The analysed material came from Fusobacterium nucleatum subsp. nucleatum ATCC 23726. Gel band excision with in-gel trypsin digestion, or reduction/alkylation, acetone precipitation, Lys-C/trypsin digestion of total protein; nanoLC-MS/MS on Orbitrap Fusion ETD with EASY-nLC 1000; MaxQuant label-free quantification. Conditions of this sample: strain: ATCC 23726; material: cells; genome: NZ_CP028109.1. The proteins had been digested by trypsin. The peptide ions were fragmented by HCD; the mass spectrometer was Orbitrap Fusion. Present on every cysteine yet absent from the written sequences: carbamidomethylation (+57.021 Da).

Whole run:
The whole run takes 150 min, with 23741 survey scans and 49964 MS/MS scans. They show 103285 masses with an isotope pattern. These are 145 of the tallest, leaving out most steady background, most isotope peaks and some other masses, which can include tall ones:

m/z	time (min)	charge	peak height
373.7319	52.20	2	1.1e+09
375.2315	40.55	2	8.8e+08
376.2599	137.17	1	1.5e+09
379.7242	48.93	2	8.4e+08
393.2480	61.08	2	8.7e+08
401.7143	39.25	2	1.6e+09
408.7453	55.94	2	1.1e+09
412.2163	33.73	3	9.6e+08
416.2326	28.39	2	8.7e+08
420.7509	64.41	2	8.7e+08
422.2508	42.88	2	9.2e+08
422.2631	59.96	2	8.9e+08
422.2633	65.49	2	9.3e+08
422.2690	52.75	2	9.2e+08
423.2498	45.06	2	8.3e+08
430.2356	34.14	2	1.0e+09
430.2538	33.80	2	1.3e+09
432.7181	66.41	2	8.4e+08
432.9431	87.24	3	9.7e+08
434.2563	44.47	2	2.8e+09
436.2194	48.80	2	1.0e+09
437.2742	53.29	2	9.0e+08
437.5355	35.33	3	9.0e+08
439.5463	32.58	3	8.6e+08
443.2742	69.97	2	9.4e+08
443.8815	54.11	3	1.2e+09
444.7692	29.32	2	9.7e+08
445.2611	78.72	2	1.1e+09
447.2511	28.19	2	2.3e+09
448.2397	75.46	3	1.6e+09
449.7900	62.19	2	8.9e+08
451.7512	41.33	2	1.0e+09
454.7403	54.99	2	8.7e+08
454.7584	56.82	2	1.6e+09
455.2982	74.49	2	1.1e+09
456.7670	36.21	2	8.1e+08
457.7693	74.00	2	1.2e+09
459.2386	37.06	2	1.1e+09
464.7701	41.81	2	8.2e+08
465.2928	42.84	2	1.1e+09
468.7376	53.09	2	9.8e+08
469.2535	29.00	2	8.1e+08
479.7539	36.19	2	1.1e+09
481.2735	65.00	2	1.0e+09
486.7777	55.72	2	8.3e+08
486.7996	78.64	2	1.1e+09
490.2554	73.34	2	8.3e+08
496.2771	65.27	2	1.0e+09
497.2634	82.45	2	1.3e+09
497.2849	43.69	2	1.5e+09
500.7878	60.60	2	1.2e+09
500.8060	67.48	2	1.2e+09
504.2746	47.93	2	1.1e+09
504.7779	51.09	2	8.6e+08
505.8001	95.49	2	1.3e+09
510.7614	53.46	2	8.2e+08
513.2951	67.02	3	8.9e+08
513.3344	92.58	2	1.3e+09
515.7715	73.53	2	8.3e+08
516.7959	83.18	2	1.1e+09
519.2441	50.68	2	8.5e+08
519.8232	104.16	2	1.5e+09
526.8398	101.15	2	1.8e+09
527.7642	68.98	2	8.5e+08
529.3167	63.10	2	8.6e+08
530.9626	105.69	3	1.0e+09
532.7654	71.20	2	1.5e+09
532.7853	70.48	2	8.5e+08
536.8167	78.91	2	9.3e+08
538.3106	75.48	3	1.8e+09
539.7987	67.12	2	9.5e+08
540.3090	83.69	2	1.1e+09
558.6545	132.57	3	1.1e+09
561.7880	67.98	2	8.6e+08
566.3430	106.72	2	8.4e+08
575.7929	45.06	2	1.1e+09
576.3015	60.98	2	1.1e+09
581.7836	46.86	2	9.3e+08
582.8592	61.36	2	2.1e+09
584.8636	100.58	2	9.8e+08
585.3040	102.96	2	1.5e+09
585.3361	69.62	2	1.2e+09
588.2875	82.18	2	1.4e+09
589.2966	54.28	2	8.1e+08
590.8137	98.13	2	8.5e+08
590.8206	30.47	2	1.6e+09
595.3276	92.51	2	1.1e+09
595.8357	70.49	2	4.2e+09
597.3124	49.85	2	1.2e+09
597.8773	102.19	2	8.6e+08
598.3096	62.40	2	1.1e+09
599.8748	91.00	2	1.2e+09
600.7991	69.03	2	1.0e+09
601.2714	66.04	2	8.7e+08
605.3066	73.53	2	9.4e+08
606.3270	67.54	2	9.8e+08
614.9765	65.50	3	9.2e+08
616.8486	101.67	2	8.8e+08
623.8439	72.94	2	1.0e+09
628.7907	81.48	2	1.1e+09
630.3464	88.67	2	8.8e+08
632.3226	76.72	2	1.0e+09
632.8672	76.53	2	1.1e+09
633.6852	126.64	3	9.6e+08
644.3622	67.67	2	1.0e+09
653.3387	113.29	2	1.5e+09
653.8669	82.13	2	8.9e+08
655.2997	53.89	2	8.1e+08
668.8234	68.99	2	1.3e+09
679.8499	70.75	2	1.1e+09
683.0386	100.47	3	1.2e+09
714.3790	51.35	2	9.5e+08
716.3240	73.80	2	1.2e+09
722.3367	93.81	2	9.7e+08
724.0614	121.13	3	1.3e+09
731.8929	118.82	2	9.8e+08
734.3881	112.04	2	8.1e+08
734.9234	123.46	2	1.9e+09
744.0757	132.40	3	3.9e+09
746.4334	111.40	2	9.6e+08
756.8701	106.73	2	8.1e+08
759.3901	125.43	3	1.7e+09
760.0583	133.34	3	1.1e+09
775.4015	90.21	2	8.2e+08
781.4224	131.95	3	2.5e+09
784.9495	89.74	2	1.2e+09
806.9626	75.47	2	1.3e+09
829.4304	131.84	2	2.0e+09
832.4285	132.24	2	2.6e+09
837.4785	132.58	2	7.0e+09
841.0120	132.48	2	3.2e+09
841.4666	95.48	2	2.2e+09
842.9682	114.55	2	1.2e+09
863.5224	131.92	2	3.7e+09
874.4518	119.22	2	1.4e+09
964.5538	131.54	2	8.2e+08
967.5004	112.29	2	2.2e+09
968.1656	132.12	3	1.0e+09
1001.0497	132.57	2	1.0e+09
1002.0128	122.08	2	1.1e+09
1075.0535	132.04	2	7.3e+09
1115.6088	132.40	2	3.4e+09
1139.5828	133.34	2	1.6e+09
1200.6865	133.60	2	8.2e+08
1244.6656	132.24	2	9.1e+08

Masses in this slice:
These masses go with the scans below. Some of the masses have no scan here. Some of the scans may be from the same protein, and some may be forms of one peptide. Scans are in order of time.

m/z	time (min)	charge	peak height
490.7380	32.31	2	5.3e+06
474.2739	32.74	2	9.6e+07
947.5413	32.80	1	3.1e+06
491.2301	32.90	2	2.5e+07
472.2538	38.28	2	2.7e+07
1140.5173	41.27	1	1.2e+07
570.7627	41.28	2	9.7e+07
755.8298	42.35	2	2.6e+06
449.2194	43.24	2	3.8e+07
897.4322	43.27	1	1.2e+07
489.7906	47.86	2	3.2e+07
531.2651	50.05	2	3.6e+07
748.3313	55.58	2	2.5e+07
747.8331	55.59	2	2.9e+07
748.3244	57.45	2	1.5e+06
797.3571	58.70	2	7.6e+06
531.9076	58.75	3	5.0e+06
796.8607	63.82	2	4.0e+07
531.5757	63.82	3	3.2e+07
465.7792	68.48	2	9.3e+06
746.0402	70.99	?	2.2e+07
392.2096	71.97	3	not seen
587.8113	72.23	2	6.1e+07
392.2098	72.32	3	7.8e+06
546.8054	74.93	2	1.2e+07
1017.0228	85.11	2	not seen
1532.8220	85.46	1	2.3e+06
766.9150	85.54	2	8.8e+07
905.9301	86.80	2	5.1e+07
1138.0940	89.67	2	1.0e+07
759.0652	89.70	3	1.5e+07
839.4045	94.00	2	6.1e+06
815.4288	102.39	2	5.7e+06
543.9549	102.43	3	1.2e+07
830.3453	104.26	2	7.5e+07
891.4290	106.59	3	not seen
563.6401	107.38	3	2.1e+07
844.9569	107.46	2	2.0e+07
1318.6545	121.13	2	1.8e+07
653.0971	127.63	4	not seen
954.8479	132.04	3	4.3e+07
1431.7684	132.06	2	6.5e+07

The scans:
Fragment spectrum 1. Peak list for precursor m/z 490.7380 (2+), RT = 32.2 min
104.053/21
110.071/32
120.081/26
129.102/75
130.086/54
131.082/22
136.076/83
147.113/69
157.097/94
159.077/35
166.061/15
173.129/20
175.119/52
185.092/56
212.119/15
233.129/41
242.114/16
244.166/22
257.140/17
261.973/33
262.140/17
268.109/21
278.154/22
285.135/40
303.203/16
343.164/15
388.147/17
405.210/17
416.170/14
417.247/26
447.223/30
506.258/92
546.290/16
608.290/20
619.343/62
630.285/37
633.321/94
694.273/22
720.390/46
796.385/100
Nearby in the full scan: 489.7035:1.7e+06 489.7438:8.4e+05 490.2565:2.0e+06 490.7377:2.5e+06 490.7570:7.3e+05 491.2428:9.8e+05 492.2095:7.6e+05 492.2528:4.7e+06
Leading candidate: SPYSENGVK
Confidence: 99%
Annotation:
104.053/21 ?
110.071/32 ?
120.081/26 ?
129.102/75 y1-H2O
130.086/54 y1-NH3
131.082/22 ?
136.076/83 imm(Y)
147.113/69 y1
157.097/94 a2
159.077/35 ?
166.061/15 ?
173.129/20 ?
175.119/52 ?
185.092/56 b2
212.119/15 ?
233.129/41 ?
242.114/16 ?
244.166/22 ?
257.140/17 ?
261.973/33 ?
262.140/17 ?
268.109/21 ?
278.154/22 ?
285.135/40 ?
303.203/16 y3
343.164/15 ?
388.147/17 int(SENG)
405.210/17 ?
416.170/14 ?
417.247/26 y4
447.223/30 y8++
506.258/92 ?
546.290/16 y5
608.290/20 ?
619.343/62 ?
630.285/37 ?
633.321/94 y6
694.273/22 ?
720.390/46 ?
796.385/100 y7
Probable co-eluting peptide: TGTTITTER [z=2] - b2 159.08, y1 175.12, y3 405.21, y4 506.26, y5 619.34, y6 720.39

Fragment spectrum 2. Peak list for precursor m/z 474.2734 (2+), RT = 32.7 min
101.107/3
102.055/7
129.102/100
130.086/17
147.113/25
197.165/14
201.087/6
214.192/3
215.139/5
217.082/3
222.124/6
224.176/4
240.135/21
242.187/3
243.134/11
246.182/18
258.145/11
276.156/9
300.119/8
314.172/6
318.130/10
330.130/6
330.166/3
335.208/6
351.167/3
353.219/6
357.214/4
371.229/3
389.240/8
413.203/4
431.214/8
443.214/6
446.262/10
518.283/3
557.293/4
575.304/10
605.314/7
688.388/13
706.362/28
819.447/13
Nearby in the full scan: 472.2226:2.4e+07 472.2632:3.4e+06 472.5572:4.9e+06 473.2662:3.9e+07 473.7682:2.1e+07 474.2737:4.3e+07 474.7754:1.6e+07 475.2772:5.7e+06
Leading candidate: KITSELEK
Confidence: 99%
Annotation:
101.107/3 a1
102.055/7 imm(E)
129.102/100 y1-H2O
130.086/17 y1-NH3
147.113/25 y1
197.165/14 ?
201.087/6 ?
214.192/3 a2
215.139/5 ?
217.082/3 ?
222.124/6 ?
224.176/4 b2-H2O
240.135/21 ?
242.187/3 b2
243.134/11 ?
246.182/18 ?
258.145/11 y2-H2O
276.156/9 y2
300.119/8 int(TSE-H2O)
314.172/6 ?
318.130/10 int(TSE)
330.130/6 ?
330.166/3 int(SEL)
335.208/6 ?
351.167/3 ?
353.219/6 ?
357.214/4 ?
371.229/3 y3-H2O
389.240/8 y3
413.203/4 ?
431.214/8 int(ITSE)
443.214/6 ?
446.262/10 ?
518.283/3 y4
557.293/4 ?
575.304/10 ?
605.314/7 y5
688.388/13 ?
706.362/28 y6
819.447/13 y7

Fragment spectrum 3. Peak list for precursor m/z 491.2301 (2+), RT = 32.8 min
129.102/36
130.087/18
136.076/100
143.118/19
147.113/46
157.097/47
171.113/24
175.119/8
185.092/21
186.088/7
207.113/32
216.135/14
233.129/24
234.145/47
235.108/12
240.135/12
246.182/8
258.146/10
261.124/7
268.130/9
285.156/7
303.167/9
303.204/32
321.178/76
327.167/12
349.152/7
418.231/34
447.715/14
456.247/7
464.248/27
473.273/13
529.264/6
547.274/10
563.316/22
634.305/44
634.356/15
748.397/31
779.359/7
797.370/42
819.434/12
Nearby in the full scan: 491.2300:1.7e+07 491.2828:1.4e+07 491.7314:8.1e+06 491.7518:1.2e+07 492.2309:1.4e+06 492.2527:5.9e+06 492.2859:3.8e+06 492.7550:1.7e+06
Relative to scan 1, this peptide measures about 0.98 Da heavier. Recurring here: that scan's b2, y1 and y3. Moved by the same mass, divided by the ion's charge: that scan's y4 to 418.23, y5 to 547.27, y6 to 634.31, y7 to 797.37, y8++ to 447.72.
Leading candidate: SPYSEN[Deamidated]GVK
Confidence: 99%
Annotation:
129.102/36 y1-H2O
130.087/18 y1-NH3
136.076/100 imm(Y)
143.118/19 ?
147.113/46 y1
157.097/47 a2
171.113/24 ?
175.119/8 ?
185.092/21 b2
186.088/7 ?
207.113/32 ?
216.135/14 ?
233.129/24 int(PY-CO)
234.145/47 ?
235.108/12 ?
240.135/12 ?
246.182/8 y2
258.146/10 ?
261.124/7 int(PY)
268.130/9 ?
285.156/7 ?
303.167/9 ?
303.204/32 y3
321.178/76 ?
327.167/12 ?
349.152/7 ?
418.231/34 y4
447.715/14 y8++
456.247/7 ?
464.248/27 ?
473.273/13 ?
529.264/6 y5-H2O
547.274/10 y5
563.316/22 ?
634.305/44 y6
634.356/15 ?
748.397/31 ?
779.359/7 y7-H2O
797.370/42 y7
819.434/12 ?

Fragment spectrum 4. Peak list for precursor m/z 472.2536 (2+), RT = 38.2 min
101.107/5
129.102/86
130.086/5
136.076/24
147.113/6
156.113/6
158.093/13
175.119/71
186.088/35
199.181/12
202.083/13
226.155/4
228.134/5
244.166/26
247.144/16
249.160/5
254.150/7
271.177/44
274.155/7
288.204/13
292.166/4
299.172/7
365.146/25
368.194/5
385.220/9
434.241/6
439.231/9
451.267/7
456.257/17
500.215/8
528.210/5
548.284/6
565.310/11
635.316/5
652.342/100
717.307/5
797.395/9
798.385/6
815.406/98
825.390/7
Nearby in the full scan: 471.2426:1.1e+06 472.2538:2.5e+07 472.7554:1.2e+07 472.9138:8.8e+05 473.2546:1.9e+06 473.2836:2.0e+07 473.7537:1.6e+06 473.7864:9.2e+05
Leading candidate: KYSNYIR
Confidence: 99%
Annotation:
101.107/5 a1
129.102/86 ?
130.086/5 ?
136.076/24 imm(Y)
147.113/6 ?
156.113/6 ?
158.093/13 y1-NH3
175.119/71 y1
186.088/35 ?
199.181/12 ?
202.083/13 int(SN)
226.155/4 ?
228.134/5 ?
244.166/26 ?
247.144/16 ?
249.160/5 ?
254.150/7 ?
271.177/44 y2-NH3
274.155/7 b2-H2O
288.204/13 y2
292.166/4 b2
299.172/7 ?
365.146/25 int(YSN)
368.194/5 ?
385.220/9 ?
434.241/6 y3-NH3
439.231/9 ?
451.267/7 y3
456.257/17 ?
500.215/8 ?
528.210/5 int(YSNY)
548.284/6 y4-NH3
565.310/11 y4
635.316/5 y5-NH3
652.342/100 y5
717.307/5 ?
797.395/9 y6-H2O
798.385/6 y6-NH3
815.406/98 y6
825.390/7 ?

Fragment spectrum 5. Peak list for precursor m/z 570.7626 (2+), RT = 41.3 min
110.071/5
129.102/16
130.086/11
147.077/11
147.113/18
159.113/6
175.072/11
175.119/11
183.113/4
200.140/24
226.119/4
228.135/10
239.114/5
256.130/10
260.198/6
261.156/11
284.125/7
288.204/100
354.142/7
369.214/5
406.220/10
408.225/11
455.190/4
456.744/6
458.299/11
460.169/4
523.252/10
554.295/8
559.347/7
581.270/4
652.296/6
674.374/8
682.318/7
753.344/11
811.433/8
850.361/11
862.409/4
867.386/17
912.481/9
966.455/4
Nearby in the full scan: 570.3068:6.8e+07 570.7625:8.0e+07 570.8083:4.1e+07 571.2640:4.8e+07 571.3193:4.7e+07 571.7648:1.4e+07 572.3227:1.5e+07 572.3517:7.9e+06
Leading candidate: SSVNTEDFNK
Confidence: 99%
Annotation:
110.071/5 ?
129.102/16 y1-H2O
130.086/11 y1-NH3
147.077/11 a2
147.113/18 y1
159.113/6 ?
175.072/11 b2
175.119/11 ?
183.113/4 ?
200.140/24 ?
226.119/4 ?
228.135/10 ?
239.114/5 ?
256.130/10 b3-H2O
260.198/6 ?
261.156/11 y2
284.125/7 ?
288.204/100 ?
354.142/7 ?
369.214/5 ?
406.220/10 ?
408.225/11 y3
455.190/4 ?
456.744/6 ?
458.299/11 ?
460.169/4 int(NTED)
523.252/10 y4
554.295/8 ?
559.347/7 ?
581.270/4 ?
652.296/6 y5
674.374/8 ?
682.318/7 ?
753.344/11 y6
811.433/8 ?
850.361/11 y7-NH3
862.409/4 ?
867.386/17 y7
912.481/9 ?
966.455/4 y8
Probable co-eluting peptide: NLTHDTPTIK [z=2] - b2 228.14, y2 260.20, y4 458.30, y5 559.35, b5 581.27, y6 674.37, b6 682.32, y7 811.43, y8 912.48

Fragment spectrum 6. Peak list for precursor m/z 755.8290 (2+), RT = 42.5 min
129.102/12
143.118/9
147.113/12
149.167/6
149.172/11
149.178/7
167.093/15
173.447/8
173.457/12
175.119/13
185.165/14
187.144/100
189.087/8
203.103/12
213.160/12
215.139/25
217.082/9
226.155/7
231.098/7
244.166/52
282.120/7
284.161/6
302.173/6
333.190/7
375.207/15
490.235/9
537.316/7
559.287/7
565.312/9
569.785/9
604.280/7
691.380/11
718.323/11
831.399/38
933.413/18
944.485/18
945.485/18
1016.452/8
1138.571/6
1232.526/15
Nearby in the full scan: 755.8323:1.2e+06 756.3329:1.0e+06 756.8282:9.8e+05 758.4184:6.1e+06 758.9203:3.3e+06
Leading candidate: TLSEM[Oxidation]TNNNDMPK
Confidence: 99%
Annotation:
129.102/12 y1-H2O
143.118/9 ?
147.113/12 y1
149.167/6 ?
149.172/11 ?
149.178/7 ?
167.093/15 ?
173.447/8 ?
173.457/12 ?
175.119/13 ?
185.165/14 ?
187.144/100 a2
189.087/8 int(SE-CO)
203.103/12 ?
213.160/12 ?
215.139/25 b2
217.082/9 int(SE)
226.155/7 y2-H2O
231.098/7 ?
244.166/52 y2
282.120/7 ?
284.161/6 b3-H2O
302.173/6 b3
333.190/7 ?
375.207/15 y3
490.235/9 y4
537.316/7 ?
559.287/7 ?
565.312/9 ?
569.785/9 ?
604.280/7 y5
691.380/11 ?
718.323/11 y6
831.399/38 ?
933.413/18 y8
944.485/18 ?
945.485/18 ?
1016.452/8 y9-CH4SO
1138.571/6 ?
1232.526/15 y11-CH4SO

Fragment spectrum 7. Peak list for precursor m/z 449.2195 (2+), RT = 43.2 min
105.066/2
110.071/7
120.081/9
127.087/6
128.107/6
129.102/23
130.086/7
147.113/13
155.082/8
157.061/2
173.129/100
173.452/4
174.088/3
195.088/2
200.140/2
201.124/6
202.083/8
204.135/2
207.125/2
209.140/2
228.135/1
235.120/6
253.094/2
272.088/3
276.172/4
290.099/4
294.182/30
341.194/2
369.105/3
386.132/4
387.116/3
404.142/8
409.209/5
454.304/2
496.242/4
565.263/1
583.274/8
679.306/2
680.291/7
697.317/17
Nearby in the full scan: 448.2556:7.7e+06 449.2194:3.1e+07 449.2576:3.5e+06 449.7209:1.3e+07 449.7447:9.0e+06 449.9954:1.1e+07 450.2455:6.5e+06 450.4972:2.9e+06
Leading candidate: SINSSDFK
Confidence: 99%
Annotation:
105.066/2 ?
110.071/7 ?
120.081/9 imm(F)
127.087/6 ?
128.107/6 ?
129.102/23 y1-H2O
130.086/7 y1-NH3
147.113/13 y1
155.082/8 ?
157.061/2 ?
173.129/100 a2
173.452/4 ?
174.088/3 int(NS-CO)
195.088/2 ?
200.140/2 int(IN-CO)
201.124/6 b2
202.083/8 int(NS)
204.135/2 ?
207.125/2 ?
209.140/2 ?
228.135/1 int(IN)
235.120/6 ?
253.094/2 ?
272.088/3 int(SSD-H2O)
276.172/4 y2-H2O
290.099/4 int(SSD)
294.182/30 y2
341.194/2 ?
369.105/3 ?
386.132/4 ?
387.116/3 ?
404.142/8 int(NSSD)
409.209/5 y3
454.304/2 ?
496.242/4 y4
565.263/1 y5-H2O
583.274/8 y5
679.306/2 y6-H2O
680.291/7 y6-NH3
697.317/17 y6

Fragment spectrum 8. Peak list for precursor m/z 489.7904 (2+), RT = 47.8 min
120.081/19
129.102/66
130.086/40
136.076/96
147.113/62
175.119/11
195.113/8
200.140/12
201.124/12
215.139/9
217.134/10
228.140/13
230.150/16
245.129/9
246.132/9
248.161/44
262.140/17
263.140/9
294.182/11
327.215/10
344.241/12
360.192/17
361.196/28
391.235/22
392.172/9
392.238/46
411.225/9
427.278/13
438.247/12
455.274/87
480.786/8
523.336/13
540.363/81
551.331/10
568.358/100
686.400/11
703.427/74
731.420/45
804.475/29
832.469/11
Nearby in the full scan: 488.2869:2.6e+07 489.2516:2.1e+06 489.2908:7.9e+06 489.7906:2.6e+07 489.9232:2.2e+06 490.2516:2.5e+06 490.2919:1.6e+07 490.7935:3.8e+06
Leading candidate: RGLQLYTK
Confidence: 99%
Annotation:
120.081/19 ?
129.102/66 y1-H2O
130.086/40 y1-NH3
136.076/96 imm(Y)
147.113/62 y1
175.119/11 ?
195.113/8 ?
200.140/12 ?
201.124/12 ?
215.139/9 ?
217.134/10 ?
228.140/13 b4++
230.150/16 y2-H2O
245.129/9 ?
246.132/9 ?
248.161/44 y2
262.140/17 ?
263.140/9 ?
294.182/11 ?
327.215/10 b3
344.241/12 ?
360.192/17 ?
361.196/28 ?
391.235/22 ?
392.172/9 ?
392.238/46 ?
411.225/9 y3
427.278/13 a4
438.247/12 b4-NH3
455.274/87 b4
480.786/8 parent-H2O++
523.336/13 ?
540.363/81 a5
551.331/10 b5-NH3
568.358/100 b5
686.400/11 ?
703.427/74 a6
731.420/45 b6
804.475/29 a7
832.469/11 b7

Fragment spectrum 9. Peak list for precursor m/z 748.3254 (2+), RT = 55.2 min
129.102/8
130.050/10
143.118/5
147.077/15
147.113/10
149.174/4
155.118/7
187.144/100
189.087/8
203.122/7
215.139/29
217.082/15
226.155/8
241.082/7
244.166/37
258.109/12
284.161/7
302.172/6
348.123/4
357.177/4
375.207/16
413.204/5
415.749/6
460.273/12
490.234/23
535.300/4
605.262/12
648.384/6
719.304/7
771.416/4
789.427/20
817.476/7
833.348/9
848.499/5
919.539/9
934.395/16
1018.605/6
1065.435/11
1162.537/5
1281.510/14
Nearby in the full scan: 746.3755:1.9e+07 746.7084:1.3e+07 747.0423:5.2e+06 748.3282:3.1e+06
Compared with scan 6, this peptide measures about 15.01 Da lighter. Shared peaks include that scan's b2, b3, y1, y2, y3 and y4.
Leading candidate: TLSEMTNNN[Deamidated]DMPK
Confidence: 95%
Annotation:
129.102/8 y1-H2O
130.050/10 ?
143.118/5 ?
147.077/15 ?
147.113/10 y1
149.174/4 ?
155.118/7 ?
187.144/100 a2
189.087/8 int(SE-CO)
203.122/7 ?
215.139/29 b2
217.082/15 int(SE)
226.155/8 y2-H2O
241.082/7 ?
244.166/37 y2
258.109/12 ?
284.161/7 b3-H2O
302.172/6 b3
348.123/4 int(SEM)
357.177/4 ?
375.207/16 y3
413.204/5 b4-H2O
415.749/6 ?
460.273/12 ?
490.234/23 y4
535.300/4 ?
605.262/12 y5
648.384/6 ?
719.304/7 y6
771.416/4 ?
789.427/20 ?
817.476/7 ?
833.348/9 y7
848.499/5 ?
919.539/9 ?
934.395/16 y8
1018.605/6 ?
1065.435/11 y9
1162.537/5 ?
1281.510/14 y11

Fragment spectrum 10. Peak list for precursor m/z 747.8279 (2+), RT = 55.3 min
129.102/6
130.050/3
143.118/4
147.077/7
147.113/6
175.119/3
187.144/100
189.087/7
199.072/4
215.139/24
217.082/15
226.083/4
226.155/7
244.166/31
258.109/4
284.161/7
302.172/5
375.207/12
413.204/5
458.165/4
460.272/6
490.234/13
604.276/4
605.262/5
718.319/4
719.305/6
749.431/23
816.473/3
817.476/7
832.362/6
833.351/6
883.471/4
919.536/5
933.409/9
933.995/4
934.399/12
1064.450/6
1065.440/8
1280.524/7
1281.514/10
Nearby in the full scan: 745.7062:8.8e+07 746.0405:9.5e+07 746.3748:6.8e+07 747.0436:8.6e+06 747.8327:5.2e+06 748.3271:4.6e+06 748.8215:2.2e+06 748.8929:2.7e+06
Compared with scan 9, this peptide measures about 0.99 Da lighter. The peaks in common include scan 9's b2, b3, y1, y2, y3 and y4. Moved by the same mass: that scan's y5 to 604.28, y6 to 718.32, y7 to 832.36, y8 to 933.41, y9 to 1064.45.
Leading candidate: TLSEMTNNNDMPK
Confidence: 90%
Annotation:
129.102/6 y1-H2O
130.050/3 ?
143.118/4 ?
147.077/7 ?
147.113/6 y1
175.119/3 ?
187.144/100 a2
189.087/7 int(SE-CO)
199.072/4 int(SE-H2O)
215.139/24 b2
217.082/15 int(SE)
226.083/4 ?
226.155/7 y2-H2O
244.166/31 y2
258.109/4 ?
284.161/7 b3-H2O
302.172/5 b3
375.207/12 y3
413.204/5 b4-H2O
458.165/4 int(NNND)
460.272/6 ?
490.234/13 y4
604.276/4 y5
605.262/5 ?
718.319/4 y6
719.305/6 ?
749.431/23 ?
816.473/3 ?
817.476/7 ?
832.362/6 y7
833.351/6 ?
883.471/4 ?
919.536/5 ?
933.409/9 y8
933.995/4 ?
934.399/12 ?
1064.450/6 y9
1065.440/8 ?
1280.524/7 y11
1281.514/10 ?

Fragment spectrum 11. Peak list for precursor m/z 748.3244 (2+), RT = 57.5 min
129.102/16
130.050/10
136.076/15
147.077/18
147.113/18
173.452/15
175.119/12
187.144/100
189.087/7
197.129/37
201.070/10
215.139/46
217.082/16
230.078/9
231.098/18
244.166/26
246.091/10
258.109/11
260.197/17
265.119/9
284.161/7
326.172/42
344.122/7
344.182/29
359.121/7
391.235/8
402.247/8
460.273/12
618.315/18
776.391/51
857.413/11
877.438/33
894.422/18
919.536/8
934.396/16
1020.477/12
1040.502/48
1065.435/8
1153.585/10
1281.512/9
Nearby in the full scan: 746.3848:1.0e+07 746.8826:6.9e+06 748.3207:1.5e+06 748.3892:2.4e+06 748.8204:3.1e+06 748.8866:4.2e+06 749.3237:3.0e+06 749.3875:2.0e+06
Leading candidate: TLSEMTNN[Deamidated]NDMPK
Confidence: 30%
Other possibilities: TLSEMTN[Deamidated]NNDMPK [30%]; TLSEMTNNN[Deamidated]DMPK [25%]
Positional isomers that this scan does not fully resolve.
Annotation (top candidate):
129.102/16 y1-H2O
130.050/10 ?
136.076/15 ?
147.077/18 ?
147.113/18 y1
173.452/15 ?
175.119/12 ?
187.144/100 a2
189.087/7 ?
197.129/37 b2-H2O
201.070/10 ?
215.139/46 b2
217.082/16 ?
230.078/9 ?
231.098/18 ?
244.166/26 y2
246.091/10 ?
258.109/11 ?
260.197/17 ?
265.119/9 ?
284.161/7 b3-H2O
326.172/42 ?
344.122/7 int(NN[Deamidated]N)
344.182/29 ?
359.121/7 ?
391.235/8 ?
402.247/8 ?
460.273/12 ?
618.315/18 ?
776.391/51 ?
857.413/11 ?
877.438/33 ?
894.422/18 ?
919.536/8 ?
934.396/16 y8
1020.477/12 ?
1040.502/48 ?
1065.435/8 y9
1153.585/10 ?
1281.512/9 y11

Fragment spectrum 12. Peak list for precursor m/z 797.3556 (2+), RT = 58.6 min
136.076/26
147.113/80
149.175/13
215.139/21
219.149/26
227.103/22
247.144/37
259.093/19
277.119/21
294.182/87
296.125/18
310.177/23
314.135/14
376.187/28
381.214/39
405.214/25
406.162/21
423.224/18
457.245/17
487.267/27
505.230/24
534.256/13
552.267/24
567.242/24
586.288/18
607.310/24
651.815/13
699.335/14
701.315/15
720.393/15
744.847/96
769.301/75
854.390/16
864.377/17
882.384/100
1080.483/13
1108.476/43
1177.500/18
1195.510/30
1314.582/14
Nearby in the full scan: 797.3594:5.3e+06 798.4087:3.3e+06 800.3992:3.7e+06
Leading candidate: ELKDEDYN[Deamidated]EFYK
Confidence: 99%
Annotation:
136.076/26 imm(Y)
147.113/80 y1
149.175/13 ?
215.139/21 a2
219.149/26 ?
227.103/22 ?
247.144/37 ?
259.093/19 ?
277.119/21 ?
294.182/87 ?
296.125/18 ?
310.177/23 y2
314.135/14 ?
376.187/28 ?
381.214/39 ?
405.214/25 ?
406.162/21 ?
423.224/18 ?
457.245/17 y3
487.267/27 ?
505.230/24 ?
534.256/13 ?
552.267/24 ?
567.242/24 ?
586.288/18 y4
607.310/24 ?
651.815/13 ?
699.335/14 ?
701.315/15 y5
720.393/15 ?
744.847/96 ?
769.301/75 ?
854.390/16 ?
864.377/17 y6
882.384/100 ?
1080.483/13 ?
1108.476/43 ?
1177.500/18 ?
1195.510/30 ?
1314.582/14 ?

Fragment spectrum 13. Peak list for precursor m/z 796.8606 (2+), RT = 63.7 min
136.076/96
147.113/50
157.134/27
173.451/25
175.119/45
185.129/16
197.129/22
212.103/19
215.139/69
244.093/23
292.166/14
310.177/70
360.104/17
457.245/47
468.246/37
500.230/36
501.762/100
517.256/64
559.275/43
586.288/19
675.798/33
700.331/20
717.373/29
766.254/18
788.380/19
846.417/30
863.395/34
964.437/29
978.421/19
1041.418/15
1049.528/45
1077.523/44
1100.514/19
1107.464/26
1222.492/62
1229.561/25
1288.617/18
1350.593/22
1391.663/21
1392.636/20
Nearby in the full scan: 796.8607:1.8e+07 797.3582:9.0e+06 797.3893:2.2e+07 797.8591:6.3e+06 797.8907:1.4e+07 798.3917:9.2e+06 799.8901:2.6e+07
Relative to scan 12, the neutral mass is about 0.99 Da lighter. The peaks in common include that scan's y1, y2, y3 and y4. Shifted by that mass: that scan's y5 to 700.33, y6 to 863.40.
Leading candidate: ELKDEDYNEFYK
Confidence: 99%
Annotation:
136.076/96 imm(Y)
147.113/50 y1
157.134/27 ?
173.451/25 ?
175.119/45 ?
185.129/16 ?
197.129/22 ?
212.103/19 ?
215.139/69 a2
244.093/23 int(NE)
292.166/14 y2-H2O
310.177/70 y2
360.104/17 int(DED)
457.245/47 y3
468.246/37 b4-H2O
500.230/36 ?
501.762/100 ?
517.256/64 ?
559.275/43 ?
586.288/19 y4
675.798/33 y10++
700.331/20 y5
717.373/29 ?
766.254/18 ?
788.380/19 ?
846.417/30 ?
863.395/34 y6
964.437/29 ?
978.421/19 y7
1041.418/15 ?
1049.528/45 ?
1077.523/44 ?
1100.514/19 ?
1107.464/26 y8
1222.492/62 y9
1229.561/25 ?
1288.617/18 ?
1350.593/22 y10
1391.663/21 ?
1392.636/20 ?
Probable co-eluting peptide: ALYEDRESIPNMR [z=2] - y1 175.12, b2 185.13, y4 517.26, y6 717.37, y7 846.42, b8 964.44, b9 1077.52, b11 1288.62

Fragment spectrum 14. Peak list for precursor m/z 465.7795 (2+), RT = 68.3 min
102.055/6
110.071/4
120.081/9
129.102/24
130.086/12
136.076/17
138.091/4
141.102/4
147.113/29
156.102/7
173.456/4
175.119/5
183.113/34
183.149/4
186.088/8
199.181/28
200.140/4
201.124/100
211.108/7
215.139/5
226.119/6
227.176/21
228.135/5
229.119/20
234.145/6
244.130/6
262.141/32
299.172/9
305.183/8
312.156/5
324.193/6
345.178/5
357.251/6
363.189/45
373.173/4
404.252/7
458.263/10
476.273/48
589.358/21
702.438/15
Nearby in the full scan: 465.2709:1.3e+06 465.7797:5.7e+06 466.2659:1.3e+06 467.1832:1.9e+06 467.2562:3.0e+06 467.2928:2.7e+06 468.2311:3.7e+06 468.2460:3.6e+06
Leading candidate: EVLILTDK
Confidence: 99%
Annotation:
102.055/6 a1
110.071/4 ?
120.081/9 ?
129.102/24 y1-H2O
130.086/12 y1-NH3
136.076/17 ?
138.091/4 ?
141.102/4 ?
147.113/29 y1
156.102/7 ?
173.456/4 ?
175.119/5 ?
183.113/34 ?
183.149/4 ?
186.088/8 ?
199.181/28 int(LI-CO)
200.140/4 ?
201.124/100 a2
211.108/7 b2-H2O
215.139/5 int(LT)
226.119/6 ?
227.176/21 int(LI)
228.135/5 ?
229.119/20 b2
234.145/6 ?
244.130/6 y2-H2O
262.141/32 y2
299.172/9 ?
305.183/8 ?
312.156/5 ?
324.193/6 b3-H2O
345.178/5 y3-H2O
357.251/6 ?
363.189/45 y3
373.173/4 ?
404.252/7 ?
458.263/10 y4-H2O
476.273/48 y4
589.358/21 y5
702.438/15 y6

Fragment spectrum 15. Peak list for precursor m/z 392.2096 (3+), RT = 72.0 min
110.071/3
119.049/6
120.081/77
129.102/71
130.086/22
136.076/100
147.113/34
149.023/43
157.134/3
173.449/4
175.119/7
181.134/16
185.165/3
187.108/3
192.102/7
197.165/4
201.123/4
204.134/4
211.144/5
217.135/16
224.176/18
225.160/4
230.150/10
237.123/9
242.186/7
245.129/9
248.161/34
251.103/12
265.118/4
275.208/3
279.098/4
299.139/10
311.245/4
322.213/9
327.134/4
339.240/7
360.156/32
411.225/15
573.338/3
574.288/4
Leading candidate: KLPFDYYTK
Confidence: 99%
Annotation:
110.071/3 ?
119.049/6 ?
120.081/77 imm(F)
129.102/71 y1-H2O
130.086/22 y1-NH3
136.076/100 imm(Y)
147.113/34 y1
149.023/43 ?
157.134/3 ?
173.449/4 ?
175.119/7 ?
181.134/16 ?
185.165/3 ?
187.108/3 ?
192.102/7 ?
197.165/4 ?
201.123/4 ?
204.134/4 ?
211.144/5 int(LP)
217.135/16 int(PF-CO)
224.176/18 b2-H2O
225.160/4 b2-NH3
230.150/10 y2-H2O
237.123/9 int(YT-CO)
242.186/7 b2
245.129/9 int(PF)
248.161/34 y2
251.103/12 int(DY-CO)
265.118/4 int(YT)
275.208/3 ?
279.098/4 int(DY)
299.139/10 int(YY-CO)
311.245/4 a3
322.213/9 b3-NH3
327.134/4 int(YY)
339.240/7 b3
360.156/32 int(PFD)
411.225/15 y3
573.338/3 ?
574.288/4 y4

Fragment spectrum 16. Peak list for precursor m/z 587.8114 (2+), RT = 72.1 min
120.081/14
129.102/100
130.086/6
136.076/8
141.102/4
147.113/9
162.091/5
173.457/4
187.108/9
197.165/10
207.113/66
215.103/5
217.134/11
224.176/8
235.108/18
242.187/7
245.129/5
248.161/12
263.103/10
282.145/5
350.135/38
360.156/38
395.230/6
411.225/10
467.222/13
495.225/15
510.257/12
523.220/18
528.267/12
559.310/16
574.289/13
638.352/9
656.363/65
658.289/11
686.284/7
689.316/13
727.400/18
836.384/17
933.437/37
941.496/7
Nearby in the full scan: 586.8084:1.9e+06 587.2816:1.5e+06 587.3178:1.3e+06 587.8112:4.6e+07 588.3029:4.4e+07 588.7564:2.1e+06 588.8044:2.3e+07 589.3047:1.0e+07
Same neutral mass as scan 15, at another charge and at about the same time. Shared peaks include that scan's b2, y1, y2, y3 and y4.
Leading candidate: KLPFDYYTK
Confidence: 99%
Annotation:
120.081/14 imm(F)
129.102/100 y1-H2O
130.086/6 y1-NH3
136.076/8 imm(Y)
141.102/4 ?
147.113/9 y1
162.091/5 ?
173.457/4 ?
187.108/9 ?
197.165/10 ?
207.113/66 ?
215.103/5 ?
217.134/11 ?
224.176/8 b2-H2O
235.108/18 ?
242.187/7 b2
245.129/5 ?
248.161/12 y2
263.103/10 ?
282.145/5 ?
350.135/38 ?
360.156/38 int(PFD)
395.230/6 ?
411.225/10 y3
467.222/13 y7++
495.225/15 ?
510.257/12 ?
523.220/18 int(PFDY)
528.267/12 ?
559.310/16 ?
574.289/13 y4
638.352/9 ?
656.363/65 ?
658.289/11 ?
686.284/7 int(PFDYY)
689.316/13 y5
727.400/18 ?
836.384/17 y6
933.437/37 y7
941.496/7 ?
Probable co-eluting peptide: SFDVAPPSIDK [z=2] - b2 235.11, b3 350.14, y5 559.31, y6 656.36, y7 727.40, y9 941.50

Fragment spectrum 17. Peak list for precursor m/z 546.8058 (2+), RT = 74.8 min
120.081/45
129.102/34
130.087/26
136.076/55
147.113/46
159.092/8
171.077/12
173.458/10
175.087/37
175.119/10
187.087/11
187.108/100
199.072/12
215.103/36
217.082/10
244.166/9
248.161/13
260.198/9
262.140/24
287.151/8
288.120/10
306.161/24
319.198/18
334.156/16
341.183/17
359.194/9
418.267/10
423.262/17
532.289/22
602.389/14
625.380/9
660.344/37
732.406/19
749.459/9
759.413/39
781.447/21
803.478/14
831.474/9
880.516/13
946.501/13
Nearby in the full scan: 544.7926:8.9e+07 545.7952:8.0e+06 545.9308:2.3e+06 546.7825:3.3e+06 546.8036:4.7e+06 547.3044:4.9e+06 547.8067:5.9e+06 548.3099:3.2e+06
Leading candidate: FRIDISVDK
Confidence: 99%
Annotation:
120.081/45 imm(F)
129.102/34 y1-H2O
130.087/26 y1-NH3
136.076/55 ?
147.113/46 y1
159.092/8 ?
171.077/12 ?
173.458/10 ?
175.087/37 ?
175.119/10 ?
187.087/11 ?
187.108/100 ?
199.072/12 ?
215.103/36 ?
217.082/10 ?
244.166/9 ?
248.161/13 ?
260.198/9 ?
262.140/24 y2
287.151/8 b2-NH3
288.120/10 ?
306.161/24 ?
319.198/18 ?
334.156/16 ?
341.183/17 ?
359.194/9 ?
418.267/10 ?
423.262/17 ?
532.289/22 b4
602.389/14 ?
625.380/9 ?
660.344/37 ?
732.406/19 b6
749.459/9 ?
759.413/39 ?
781.447/21 ?
803.478/14 a7
831.474/9 b7
880.516/13 ?
946.501/13 b8

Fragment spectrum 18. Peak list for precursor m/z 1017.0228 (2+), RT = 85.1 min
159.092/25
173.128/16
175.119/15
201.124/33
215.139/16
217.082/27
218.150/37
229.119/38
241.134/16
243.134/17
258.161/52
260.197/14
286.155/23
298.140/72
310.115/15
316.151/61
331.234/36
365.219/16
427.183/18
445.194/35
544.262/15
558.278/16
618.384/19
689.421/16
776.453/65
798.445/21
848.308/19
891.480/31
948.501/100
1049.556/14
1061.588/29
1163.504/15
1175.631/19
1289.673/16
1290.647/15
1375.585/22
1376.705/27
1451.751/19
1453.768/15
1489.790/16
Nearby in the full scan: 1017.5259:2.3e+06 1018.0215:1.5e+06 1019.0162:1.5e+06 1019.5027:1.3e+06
Leading candidate: VSEVELSNNIGN[Deamidated]SASSLLAK
Confidence: 95%
Annotation:
159.092/25 ?
173.128/16 ?
175.119/15 ?
201.124/33 y2-NH3
215.139/16 int(EL-CO)
217.082/27 int(SE)
218.150/37 y2
229.119/38 int(EV)
241.134/16 ?
243.134/17 int(EL)
258.161/52 ?
260.197/14 ?
286.155/23 ?
298.140/72 b3-H2O
310.115/15 ?
316.151/61 b3
331.234/36 y3
365.219/16 ?
427.183/18 ?
445.194/35 int(SEVE)
544.262/15 b5
558.278/16 ?
618.384/19 y6
689.421/16 y7
776.453/65 y8
798.445/21 ?
848.308/19 ?
891.480/31 y9
948.501/100 y10
1049.556/14 ?
1061.588/29 y11
1163.504/15 ?
1175.631/19 y12
1289.673/16 y13
1290.647/15 ?
1375.585/22 ?
1376.705/27 y14
1451.751/19 ?
1453.768/15 ?
1489.790/16 y15

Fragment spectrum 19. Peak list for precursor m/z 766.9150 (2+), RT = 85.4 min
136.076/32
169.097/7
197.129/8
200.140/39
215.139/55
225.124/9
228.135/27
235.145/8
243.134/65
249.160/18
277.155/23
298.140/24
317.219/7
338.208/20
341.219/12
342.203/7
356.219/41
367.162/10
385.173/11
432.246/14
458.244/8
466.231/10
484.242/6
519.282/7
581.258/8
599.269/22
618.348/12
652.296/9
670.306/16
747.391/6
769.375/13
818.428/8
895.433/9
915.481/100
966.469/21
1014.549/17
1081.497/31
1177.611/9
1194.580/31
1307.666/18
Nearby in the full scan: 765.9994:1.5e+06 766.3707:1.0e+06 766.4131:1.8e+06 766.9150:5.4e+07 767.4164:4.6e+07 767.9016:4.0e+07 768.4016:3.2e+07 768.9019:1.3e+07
Leading candidate: EILYVPAESVDAVK
Confidence: 99%
Annotation:
136.076/32 imm(Y)
169.097/7 int(PA)
197.129/8 int(VP)
200.140/39 ?
215.139/55 a2
225.124/9 b2-H2O
228.135/27 ?
235.145/8 ?
243.134/65 b2
249.160/18 int(LY-CO)
277.155/23 int(LY)
298.140/24 int(PAE)
317.219/7 y3
338.208/20 b3-H2O
341.219/12 ?
342.203/7 ?
356.219/41 b3
367.162/10 ?
385.173/11 int(PAES)
432.246/14 y4
458.244/8 y9++
466.231/10 ?
484.242/6 int(PAESV)
519.282/7 b4
581.258/8 ?
599.269/22 int(PAESVD)
618.348/12 b5
652.296/9 ?
670.306/16 ?
747.391/6 y7
769.375/13 ?
818.428/8 y8
895.433/9 ?
915.481/100 b8
966.469/21 ?
1014.549/17 y10
1081.497/31 ?
1177.611/9 y11
1194.580/31 ?
1307.666/18 ?
Probable co-eluting peptide: NIIIDATNSSSMLR [z=2] - b2 228.14, b3 341.22, y8 895.43, y9 966.47, y10 1081.50, y11 1194.58, y12 1307.67

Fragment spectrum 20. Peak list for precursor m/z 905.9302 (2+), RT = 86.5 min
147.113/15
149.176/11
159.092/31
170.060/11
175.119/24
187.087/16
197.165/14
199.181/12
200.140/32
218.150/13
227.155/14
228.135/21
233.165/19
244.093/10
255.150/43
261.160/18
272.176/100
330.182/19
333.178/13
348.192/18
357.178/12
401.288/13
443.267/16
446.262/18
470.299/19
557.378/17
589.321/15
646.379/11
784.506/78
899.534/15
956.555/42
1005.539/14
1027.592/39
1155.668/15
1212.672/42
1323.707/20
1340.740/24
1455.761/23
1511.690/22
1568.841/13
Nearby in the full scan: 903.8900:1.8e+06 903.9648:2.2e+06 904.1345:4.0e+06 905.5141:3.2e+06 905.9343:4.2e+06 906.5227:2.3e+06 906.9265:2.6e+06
Leading candidate: WISSGDGNYEIEEIAK
Confidence: 90%
Annotation:
147.113/15 y1
149.176/11 ?
159.092/31 imm(W)
170.060/11 ?
175.119/24 ?
187.087/16 ?
197.165/14 ?
199.181/12 ?
200.140/32 y2-H2O
218.150/13 y2
227.155/14 ?
228.135/21 ?
233.165/19 ?
244.093/10 ?
255.150/43 ?
261.160/18 ?
272.176/100 a2
330.182/19 ?
333.178/13 ?
348.192/18 ?
357.178/12 ?
401.288/13 ?
443.267/16 ?
446.262/18 ?
470.299/19 ?
557.378/17 ?
589.321/15 y5
646.379/11 ?
784.506/78 ?
899.534/15 ?
956.555/42 ?
1005.539/14 ?
1027.592/39 ?
1155.668/15 ?
1212.672/42 ?
1323.707/20 ?
1340.740/24 ?
1455.761/23 ?
1511.690/22 y14
1568.841/13 ?
Probable co-eluting peptide: KLLDQGQAGDNIGVLLR [z=2] - y1 175.12, y3 401.29, b4 470.30, y5 557.38, y7 784.51, y8 899.53, y9 956.56, y10 1027.59, y12 1212.67, y14 1455.76, y15 1568.84

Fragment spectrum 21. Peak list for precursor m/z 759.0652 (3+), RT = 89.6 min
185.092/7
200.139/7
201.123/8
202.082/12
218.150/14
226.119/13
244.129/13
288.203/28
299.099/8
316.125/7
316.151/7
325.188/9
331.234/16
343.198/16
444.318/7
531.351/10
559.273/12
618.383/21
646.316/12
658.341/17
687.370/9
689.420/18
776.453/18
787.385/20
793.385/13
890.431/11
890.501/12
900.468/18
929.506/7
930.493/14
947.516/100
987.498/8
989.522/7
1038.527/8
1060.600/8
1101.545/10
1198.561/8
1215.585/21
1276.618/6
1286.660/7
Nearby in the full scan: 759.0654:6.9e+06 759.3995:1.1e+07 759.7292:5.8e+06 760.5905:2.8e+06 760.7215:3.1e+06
Against scan 18, the neutral mass is about 242.14 Da heavier. Shared peaks include that scan's y2, y3, y6, y7 and y8.
Leading candidate: DKVSEVELSNNIGNSASSLLAK
Confidence: 99%
Annotation:
185.092/7 ?
200.139/7 y2-H2O
201.123/8 y2-NH3
202.082/12 int(SN)
218.150/14 y2
226.119/13 b2-H2O
244.129/13 b2
288.203/28 ?
299.099/8 ?
316.125/7 int(SNN)
316.151/7 int(VSE)
325.188/9 b3-H2O
331.234/16 y3
343.198/16 b3
444.318/7 y4
531.351/10 y5
559.273/12 b5
618.383/21 y6
646.316/12 ?
658.341/17 b6
687.370/9 ?
689.420/18 y7
776.453/18 y8
787.385/20 b7
793.385/13 ?
890.431/11 ?
890.501/12 y9
900.468/18 b8
929.506/7 y10-H2O
930.493/14 y10-NH3
947.516/100 y10
987.498/8 b9
989.522/7 ?
1038.527/8 ?
1060.600/8 y11
1101.545/10 b10
1198.561/8 b11-NH3
1215.585/21 b11
1276.618/6 ?
1286.660/7 ?

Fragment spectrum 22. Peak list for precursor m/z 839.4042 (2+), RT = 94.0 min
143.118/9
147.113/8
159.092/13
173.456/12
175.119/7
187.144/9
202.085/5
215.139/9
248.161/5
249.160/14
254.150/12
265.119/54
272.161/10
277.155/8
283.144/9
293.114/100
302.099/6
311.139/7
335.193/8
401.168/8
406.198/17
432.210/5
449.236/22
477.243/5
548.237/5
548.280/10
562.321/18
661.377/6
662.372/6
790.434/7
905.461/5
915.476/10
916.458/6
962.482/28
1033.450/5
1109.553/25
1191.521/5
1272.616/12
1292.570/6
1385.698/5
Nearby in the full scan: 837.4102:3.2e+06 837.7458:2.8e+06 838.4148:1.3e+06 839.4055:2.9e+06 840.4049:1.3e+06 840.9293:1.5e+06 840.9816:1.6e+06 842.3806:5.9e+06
Leading candidate: YEIYFGDEVINSTK
Confidence: 99%
Annotation:
143.118/9 ?
147.113/8 y1
159.092/13 ?
173.456/12 ?
175.119/7 ?
187.144/9 ?
202.085/5 ?
215.139/9 ?
248.161/5 y2
249.160/14 int(IY-CO)
254.150/12 ?
265.119/54 a2
272.161/10 ?
277.155/8 int(IY)
283.144/9 int(YF-CO)
293.114/100 b2
302.099/6 int(GDE)
311.139/7 int(YF)
335.193/8 y3
401.168/8 int(GDEV)
406.198/17 b3
432.210/5 y4-NH3
449.236/22 y4
477.243/5 ?
548.237/5 ?
548.280/10 ?
562.321/18 y5
661.377/6 ?
662.372/6 ?
790.434/7 y7
905.461/5 y8
915.476/10 ?
916.458/6 ?
962.482/28 y9
1033.450/5 ?
1109.553/25 y10
1191.521/5 ?
1272.616/12 y11
1292.570/6 ?
1385.698/5 y12

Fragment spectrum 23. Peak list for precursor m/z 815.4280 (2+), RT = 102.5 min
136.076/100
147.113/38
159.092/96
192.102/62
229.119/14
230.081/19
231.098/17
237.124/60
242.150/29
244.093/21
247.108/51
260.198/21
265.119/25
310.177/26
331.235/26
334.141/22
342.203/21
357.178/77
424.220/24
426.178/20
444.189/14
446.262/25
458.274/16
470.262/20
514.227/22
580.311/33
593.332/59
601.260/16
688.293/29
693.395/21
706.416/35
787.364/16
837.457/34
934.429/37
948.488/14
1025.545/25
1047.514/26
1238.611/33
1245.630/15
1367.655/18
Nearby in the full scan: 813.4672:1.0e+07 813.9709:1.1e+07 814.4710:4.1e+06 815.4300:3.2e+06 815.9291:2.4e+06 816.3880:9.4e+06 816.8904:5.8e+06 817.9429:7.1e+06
Leading candidate: LQDLLIFVSSHDDK
Confidence: 99%
Annotation:
136.076/100 ?
147.113/38 y1
159.092/96 ?
192.102/62 ?
229.119/14 ?
230.081/19 ?
231.098/17 ?
237.124/60 ?
242.150/29 b2
244.093/21 ?
247.108/51 ?
260.198/21 ?
265.119/25 ?
310.177/26 ?
331.235/26 ?
334.141/22 ?
342.203/21 int(DLL)
357.178/77 b3
424.220/24 ?
426.178/20 ?
444.189/14 ?
446.262/25 ?
458.274/16 ?
470.262/20 b4
514.227/22 y4
580.311/33 ?
593.332/59 ?
601.260/16 y5
688.293/29 y6
693.395/21 ?
706.416/35 ?
787.364/16 y7
837.457/34 ?
934.429/37 y8
948.488/14 ?
1025.545/25 ?
1047.514/26 y9
1238.611/33 ?
1245.630/15 ?
1367.655/18 ?
Probable co-eluting peptide: YTEGSEQMIFDALK [z=2] - y2 260.20, b2 265.12, y3 331.24, y4 446.26, y5 593.33, y6 706.42, y7 837.46, y11 1238.61, y12 1367.66

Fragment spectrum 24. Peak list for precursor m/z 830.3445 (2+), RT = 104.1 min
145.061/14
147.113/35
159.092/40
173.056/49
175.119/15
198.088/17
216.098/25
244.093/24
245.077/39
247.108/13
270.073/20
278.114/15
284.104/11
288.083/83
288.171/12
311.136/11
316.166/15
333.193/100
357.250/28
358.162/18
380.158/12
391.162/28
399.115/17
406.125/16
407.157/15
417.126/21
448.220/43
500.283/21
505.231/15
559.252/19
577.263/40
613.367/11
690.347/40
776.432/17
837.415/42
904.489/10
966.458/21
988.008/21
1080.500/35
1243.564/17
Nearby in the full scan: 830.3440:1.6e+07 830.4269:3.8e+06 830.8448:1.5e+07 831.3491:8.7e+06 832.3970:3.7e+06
Leading candidate: DGDEYNEFLEDWK
Confidence: 99%
Annotation:
145.061/14 a2
147.113/35 y1
159.092/40 imm(W)
173.056/49 b2
175.119/15 ?
198.088/17 ?
216.098/25 int(NE-CO)
244.093/24 int(NE)
245.077/39 int(DE)
247.108/13 ?
270.073/20 b3-H2O
278.114/15 int(YN)
284.104/11 ?
288.083/83 b3
288.171/12 ?
311.136/11 ?
316.166/15 y2-NH3
333.193/100 y2
357.250/28 ?
358.162/18 int(LED)
380.158/12 ?
391.162/28 int(NEF)
399.115/17 b4-H2O
406.125/16 ?
407.157/15 int(EYN)
417.126/21 b4
448.220/43 y3
500.283/21 ?
505.231/15 int(FLED)
559.252/19 y4-H2O
577.263/40 y4
613.367/11 ?
690.347/40 y5
776.432/17 ?
837.415/42 y6
904.489/10 ?
966.458/21 y7
988.008/21 ?
1080.500/35 y8
1243.564/17 y9

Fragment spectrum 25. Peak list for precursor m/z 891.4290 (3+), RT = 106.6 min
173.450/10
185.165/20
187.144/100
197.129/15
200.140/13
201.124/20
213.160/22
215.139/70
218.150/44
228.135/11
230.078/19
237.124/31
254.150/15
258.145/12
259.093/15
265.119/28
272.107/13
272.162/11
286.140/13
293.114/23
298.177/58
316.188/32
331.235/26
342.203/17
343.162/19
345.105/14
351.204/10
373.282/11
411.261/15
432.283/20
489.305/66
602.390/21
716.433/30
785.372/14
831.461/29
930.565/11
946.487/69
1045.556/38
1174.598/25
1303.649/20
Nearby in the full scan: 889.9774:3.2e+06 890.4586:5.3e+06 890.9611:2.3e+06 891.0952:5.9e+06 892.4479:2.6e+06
Leading candidate: TLTISDN[Deamidated]GIGMTYEEVDDNIGTIAK via the M+1 peak
Confidence: 85%
Annotation:
173.450/10 ?
185.165/20 ?
187.144/100 a2
197.129/15 b2-H2O
200.140/13 y2-H2O
201.124/20 y2-NH3
213.160/22 ?
215.139/70 b2
218.150/44 y2
228.135/11 int(NI)
230.078/19 int(DN)
237.124/31 int(TY-CO)
254.150/15 int(IGT-H2O)
258.145/12 ?
259.093/15 int(EE)
265.119/28 int(TY)
272.107/13 ?
272.162/11 int(IGT)
286.140/13 int(N[Deamidated]GI)
293.114/23 int(YE)
298.177/58 b3-H2O
316.188/32 b3
331.235/26 y3
342.203/17 ?
343.162/19 int(DNI)
345.105/14 int(DDN)
351.204/10 ?
373.282/11 ?
411.261/15 b4-H2O
432.283/20 y4
489.305/66 y5
602.390/21 y6
716.433/30 y7
785.372/14 b8-H2O
831.461/29 y8
930.565/11 ?
946.487/69 y9
1045.556/38 y10
1174.598/25 y11
1303.649/20 y12

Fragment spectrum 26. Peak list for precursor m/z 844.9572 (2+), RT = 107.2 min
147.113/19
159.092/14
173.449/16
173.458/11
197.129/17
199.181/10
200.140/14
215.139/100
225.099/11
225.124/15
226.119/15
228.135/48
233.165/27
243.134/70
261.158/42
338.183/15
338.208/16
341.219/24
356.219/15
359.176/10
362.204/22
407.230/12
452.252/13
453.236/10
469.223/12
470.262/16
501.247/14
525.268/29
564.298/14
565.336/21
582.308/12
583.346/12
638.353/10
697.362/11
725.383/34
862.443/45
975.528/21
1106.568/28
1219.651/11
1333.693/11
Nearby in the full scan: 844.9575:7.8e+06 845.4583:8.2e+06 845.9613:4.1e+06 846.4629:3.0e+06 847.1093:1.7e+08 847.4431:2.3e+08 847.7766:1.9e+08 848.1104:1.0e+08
Leading candidate: ELLNLMIHSIYTNK
Confidence: 99%
Annotation:
147.113/19 y1
159.092/14 ?
173.449/16 ?
173.458/11 ?
197.129/17 ?
199.181/10 ?
200.140/14 int(LN-CO)
215.139/100 a2
225.099/11 int(HS)
225.124/15 b2-H2O
226.119/15 ?
228.135/48 int(LN)
233.165/27 ?
243.134/70 b2
261.158/42 y2
338.183/15 int(IHS)
338.208/16 b3-H2O
341.219/24 int(LLN)
356.219/15 b3
359.176/10 int(NLM)
362.204/22 y3
407.230/12 ?
452.252/13 b4-H2O
453.236/10 b4-NH3
469.223/12 int(MIHS)
470.262/16 b4
501.247/14 int(HSIY)
525.268/29 y4
564.298/14 ?
565.336/21 b5-H2O
582.308/12 ?
583.346/12 b5
638.353/10 y5
697.362/11 b6-NH3
725.383/34 y6
862.443/45 y7
975.528/21 y8
1106.568/28 y9
1219.651/11 y10
1333.693/11 y11

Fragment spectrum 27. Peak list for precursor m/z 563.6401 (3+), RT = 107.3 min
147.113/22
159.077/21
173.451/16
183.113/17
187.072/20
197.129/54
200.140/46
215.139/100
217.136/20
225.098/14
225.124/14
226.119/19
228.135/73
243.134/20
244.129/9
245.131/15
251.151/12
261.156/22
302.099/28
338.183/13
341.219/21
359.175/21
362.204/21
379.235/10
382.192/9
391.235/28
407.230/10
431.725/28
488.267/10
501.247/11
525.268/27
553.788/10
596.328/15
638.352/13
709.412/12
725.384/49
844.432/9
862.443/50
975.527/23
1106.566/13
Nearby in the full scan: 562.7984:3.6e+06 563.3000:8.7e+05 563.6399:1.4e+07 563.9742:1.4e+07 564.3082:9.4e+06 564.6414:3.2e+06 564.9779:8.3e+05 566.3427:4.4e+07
The same neutral mass as scan 26, in a different charge state and at about the same time. Shared peaks include that scan's y2, y3, y4, y5, y6, y7, y8 and y9.
Leading candidate: ELLNLMIHSIYTNK
Confidence: 99%
Annotation:
147.113/22 y1
159.077/21 ?
173.451/16 ?
183.113/17 ?
187.072/20 ?
197.129/54 ?
200.140/46 int(LN-CO)
215.139/100 a2
217.136/20 int(LM-CO)
225.098/14 int(HS)
225.124/14 b2-H2O
226.119/19 ?
228.135/73 int(LN)
243.134/20 b2
244.129/9 y2-NH3
245.131/15 int(LM)
251.151/12 int(IH)
261.156/22 y2
302.099/28 ?
338.183/13 int(IHS)
341.219/21 int(LLN)
359.175/21 int(NLM)
362.204/21 y3
379.235/10 ?
382.192/9 int(MIH)
391.235/28 ?
407.230/10 ?
431.725/28 y7++
488.267/10 y8++
501.247/11 int(HSIY)
525.268/27 y4
553.788/10 y9++
596.328/15 ?
638.352/13 y5
709.412/12 ?
725.384/49 y6
844.432/9 y7-H2O
862.443/50 y7
975.527/23 y8
1106.566/13 y9

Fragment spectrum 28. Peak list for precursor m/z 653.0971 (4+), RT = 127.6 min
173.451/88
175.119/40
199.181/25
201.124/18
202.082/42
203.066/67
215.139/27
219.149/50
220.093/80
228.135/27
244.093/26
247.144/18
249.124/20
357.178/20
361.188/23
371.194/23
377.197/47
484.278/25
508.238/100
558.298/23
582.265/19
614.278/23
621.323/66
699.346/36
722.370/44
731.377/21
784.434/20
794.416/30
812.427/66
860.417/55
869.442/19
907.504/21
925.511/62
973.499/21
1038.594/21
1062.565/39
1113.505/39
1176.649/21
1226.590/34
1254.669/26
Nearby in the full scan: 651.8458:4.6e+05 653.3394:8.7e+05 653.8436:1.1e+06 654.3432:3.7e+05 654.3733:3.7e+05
Leading candidate: EQGREVLILTDKIDEFTLMAMR via the M+1 peak
Confidence: 99%
Annotation:
173.451/88 ?
175.119/40 y1
199.181/25 ?
201.124/18 ?
202.082/42 ?
203.066/67 ?
215.139/27 int(LT)
219.149/50 ?
220.093/80 ?
228.135/27 ?
244.093/26 ?
247.144/18 ?
249.124/20 int(FT)
357.178/20 ?
361.188/23 ?
371.194/23 ?
377.197/47 y3
484.278/25 ?
508.238/100 y4
558.298/23 ?
582.265/19 b5-H2O
614.278/23 ?
621.323/66 y5
699.346/36 b6
722.370/44 y6
731.377/21 ?
784.434/20 a7
794.416/30 b7-H2O
812.427/66 b7
860.417/55 ?
869.442/19 y7
907.504/21 b8-H2O
925.511/62 b8
973.499/21 ?
1038.594/21 b9
1062.565/39 ?
1113.505/39 y9
1176.649/21 ?
1226.590/34 y10
1254.669/26 b11

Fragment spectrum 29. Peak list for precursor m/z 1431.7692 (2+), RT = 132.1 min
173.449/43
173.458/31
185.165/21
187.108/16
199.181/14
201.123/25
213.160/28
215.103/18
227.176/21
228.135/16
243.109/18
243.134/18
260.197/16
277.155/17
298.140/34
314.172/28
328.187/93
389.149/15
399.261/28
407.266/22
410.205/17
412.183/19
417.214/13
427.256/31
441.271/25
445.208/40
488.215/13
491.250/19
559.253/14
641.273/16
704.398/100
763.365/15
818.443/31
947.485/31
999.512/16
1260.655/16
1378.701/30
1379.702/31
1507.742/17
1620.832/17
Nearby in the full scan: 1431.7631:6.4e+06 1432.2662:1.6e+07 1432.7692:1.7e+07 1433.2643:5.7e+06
Leading candidate: LVDVLYNQALLLEGFNIENPAEFIK
Confidence: 90%
Annotation:
173.449/43 ?
173.458/31 ?
185.165/21 a2
187.108/16 int(VD-CO)
199.181/14 int(LL-CO)
201.123/25 ?
213.160/28 b2
215.103/18 int(VD)
227.176/21 int(LL)
228.135/16 int(NI)
243.109/18 int(NQ)
243.134/18 int(LE)
260.197/16 y2
277.155/17 int(LY)
298.140/34 int(PAE)
314.172/28 int(VDV)
328.187/93 b3
389.149/15 ?
399.261/28 a4
407.266/22 y3
410.205/17 ?
412.183/19 int(ENPA)
417.214/13 ?
427.256/31 b4
441.271/25 ?
445.208/40 int(PAEF)
488.215/13 ?
491.250/19 int(DVLY)
559.253/14 ?
641.273/16 ?
704.398/100 y6
763.365/15 ?
818.443/31 y7
947.485/31 y8
999.512/16 b9-NH3
1260.655/16 ?
1378.701/30 y12
1379.702/31 y12 isotope
1507.742/17 y13
1620.832/17 y14

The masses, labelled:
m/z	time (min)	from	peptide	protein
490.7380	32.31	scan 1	SPYSENGVK	htpG
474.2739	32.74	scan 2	KITSELEK	htpG
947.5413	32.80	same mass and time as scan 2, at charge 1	KITSELEK	htpG
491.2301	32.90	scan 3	SPYSEN[Deamidated]GVK	htpG
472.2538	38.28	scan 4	KYSNYIR	htpG
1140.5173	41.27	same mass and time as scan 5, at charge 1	SSVNTEDFNK	htpG
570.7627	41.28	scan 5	SSVNTEDFNK	htpG
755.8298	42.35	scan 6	TLSEM[Oxidation]TNNNDMPK	htpG
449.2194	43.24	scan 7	SINSSDFK	htpG
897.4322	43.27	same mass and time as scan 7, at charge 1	SINSSDFK	htpG
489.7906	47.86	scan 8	RGLQLYTK	htpG
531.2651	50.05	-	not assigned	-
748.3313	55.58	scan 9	TLSEMTNNN[Deamidated]DMPK	htpG
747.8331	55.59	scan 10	TLSEMTNNNDMPK	htpG
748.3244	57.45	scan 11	TLSEMTNN[Deamidated]NDMPK (site uncertain)	htpG
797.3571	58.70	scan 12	ELKDEDYN[Deamidated]EFYK	a variant or close relative of htpG
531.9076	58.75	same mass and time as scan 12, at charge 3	ELKDEDYN[Deamidated]EFYK	a variant or close relative of htpG
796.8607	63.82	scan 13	ELKDEDYNEFYK	a variant or close relative of htpG
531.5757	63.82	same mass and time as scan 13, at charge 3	ELKDEDYNEFYK	a variant or close relative of htpG
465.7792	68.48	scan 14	EVLILTDK	htpG
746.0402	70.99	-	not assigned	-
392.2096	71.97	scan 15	KLPFDYYTK	htpG
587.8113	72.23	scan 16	KLPFDYYTK	htpG
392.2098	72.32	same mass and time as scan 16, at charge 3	KLPFDYYTK	htpG
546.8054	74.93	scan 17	FRIDISVDK	htpG
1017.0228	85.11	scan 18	VSEVELSNNIGN[Deamidated]SASSLLAK	htpG
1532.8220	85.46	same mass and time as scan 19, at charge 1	EILYVPAESVDAVK	a variant or close relative of htpG
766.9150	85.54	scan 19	EILYVPAESVDAVK	a variant or close relative of htpG
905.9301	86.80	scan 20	WISSGDGNYEIEEIAK	htpG
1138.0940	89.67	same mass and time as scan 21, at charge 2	DKVSEVELSNNIGNSASSLLAK	htpG
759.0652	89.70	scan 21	DKVSEVELSNNIGNSASSLLAK	htpG
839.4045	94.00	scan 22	YEIYFGDEVINSTK	htpG
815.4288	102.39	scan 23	LQDLLIFVSSHDDK	htpG
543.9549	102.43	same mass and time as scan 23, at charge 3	LQDLLIFVSSHDDK	htpG
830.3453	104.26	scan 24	DGDEYNEFLEDWK	htpG
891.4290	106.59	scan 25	TLTISDN[Deamidated]GIGMTYEEVDDNIGTIAK via the M+1 peak	htpG
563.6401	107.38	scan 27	ELLNLMIHSIYTNK	htpG
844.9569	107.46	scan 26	ELLNLMIHSIYTNK	htpG
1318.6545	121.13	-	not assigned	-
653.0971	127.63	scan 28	EQGREVLILTDKIDEFTLMAMR via the M+1 peak	htpG
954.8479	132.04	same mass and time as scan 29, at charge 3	LVDVLYNQALLLEGFNIENPAEFIK	htpG
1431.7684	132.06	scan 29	LVDVLYNQALLLEGFNIENPAEFIK	htpG

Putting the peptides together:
- Scans 1, 2, 3, 4, 5, 6, 7, 8, 9, 10, 11, 12, 13, 14, 15, 16, 17, 18, 19, 20, 21, 22, 23, 24, 25, 26, 27, 28 and 29: 22 peptides of Chaperone protein HtpG (htpG, Q8RGH4) or of its close relatives.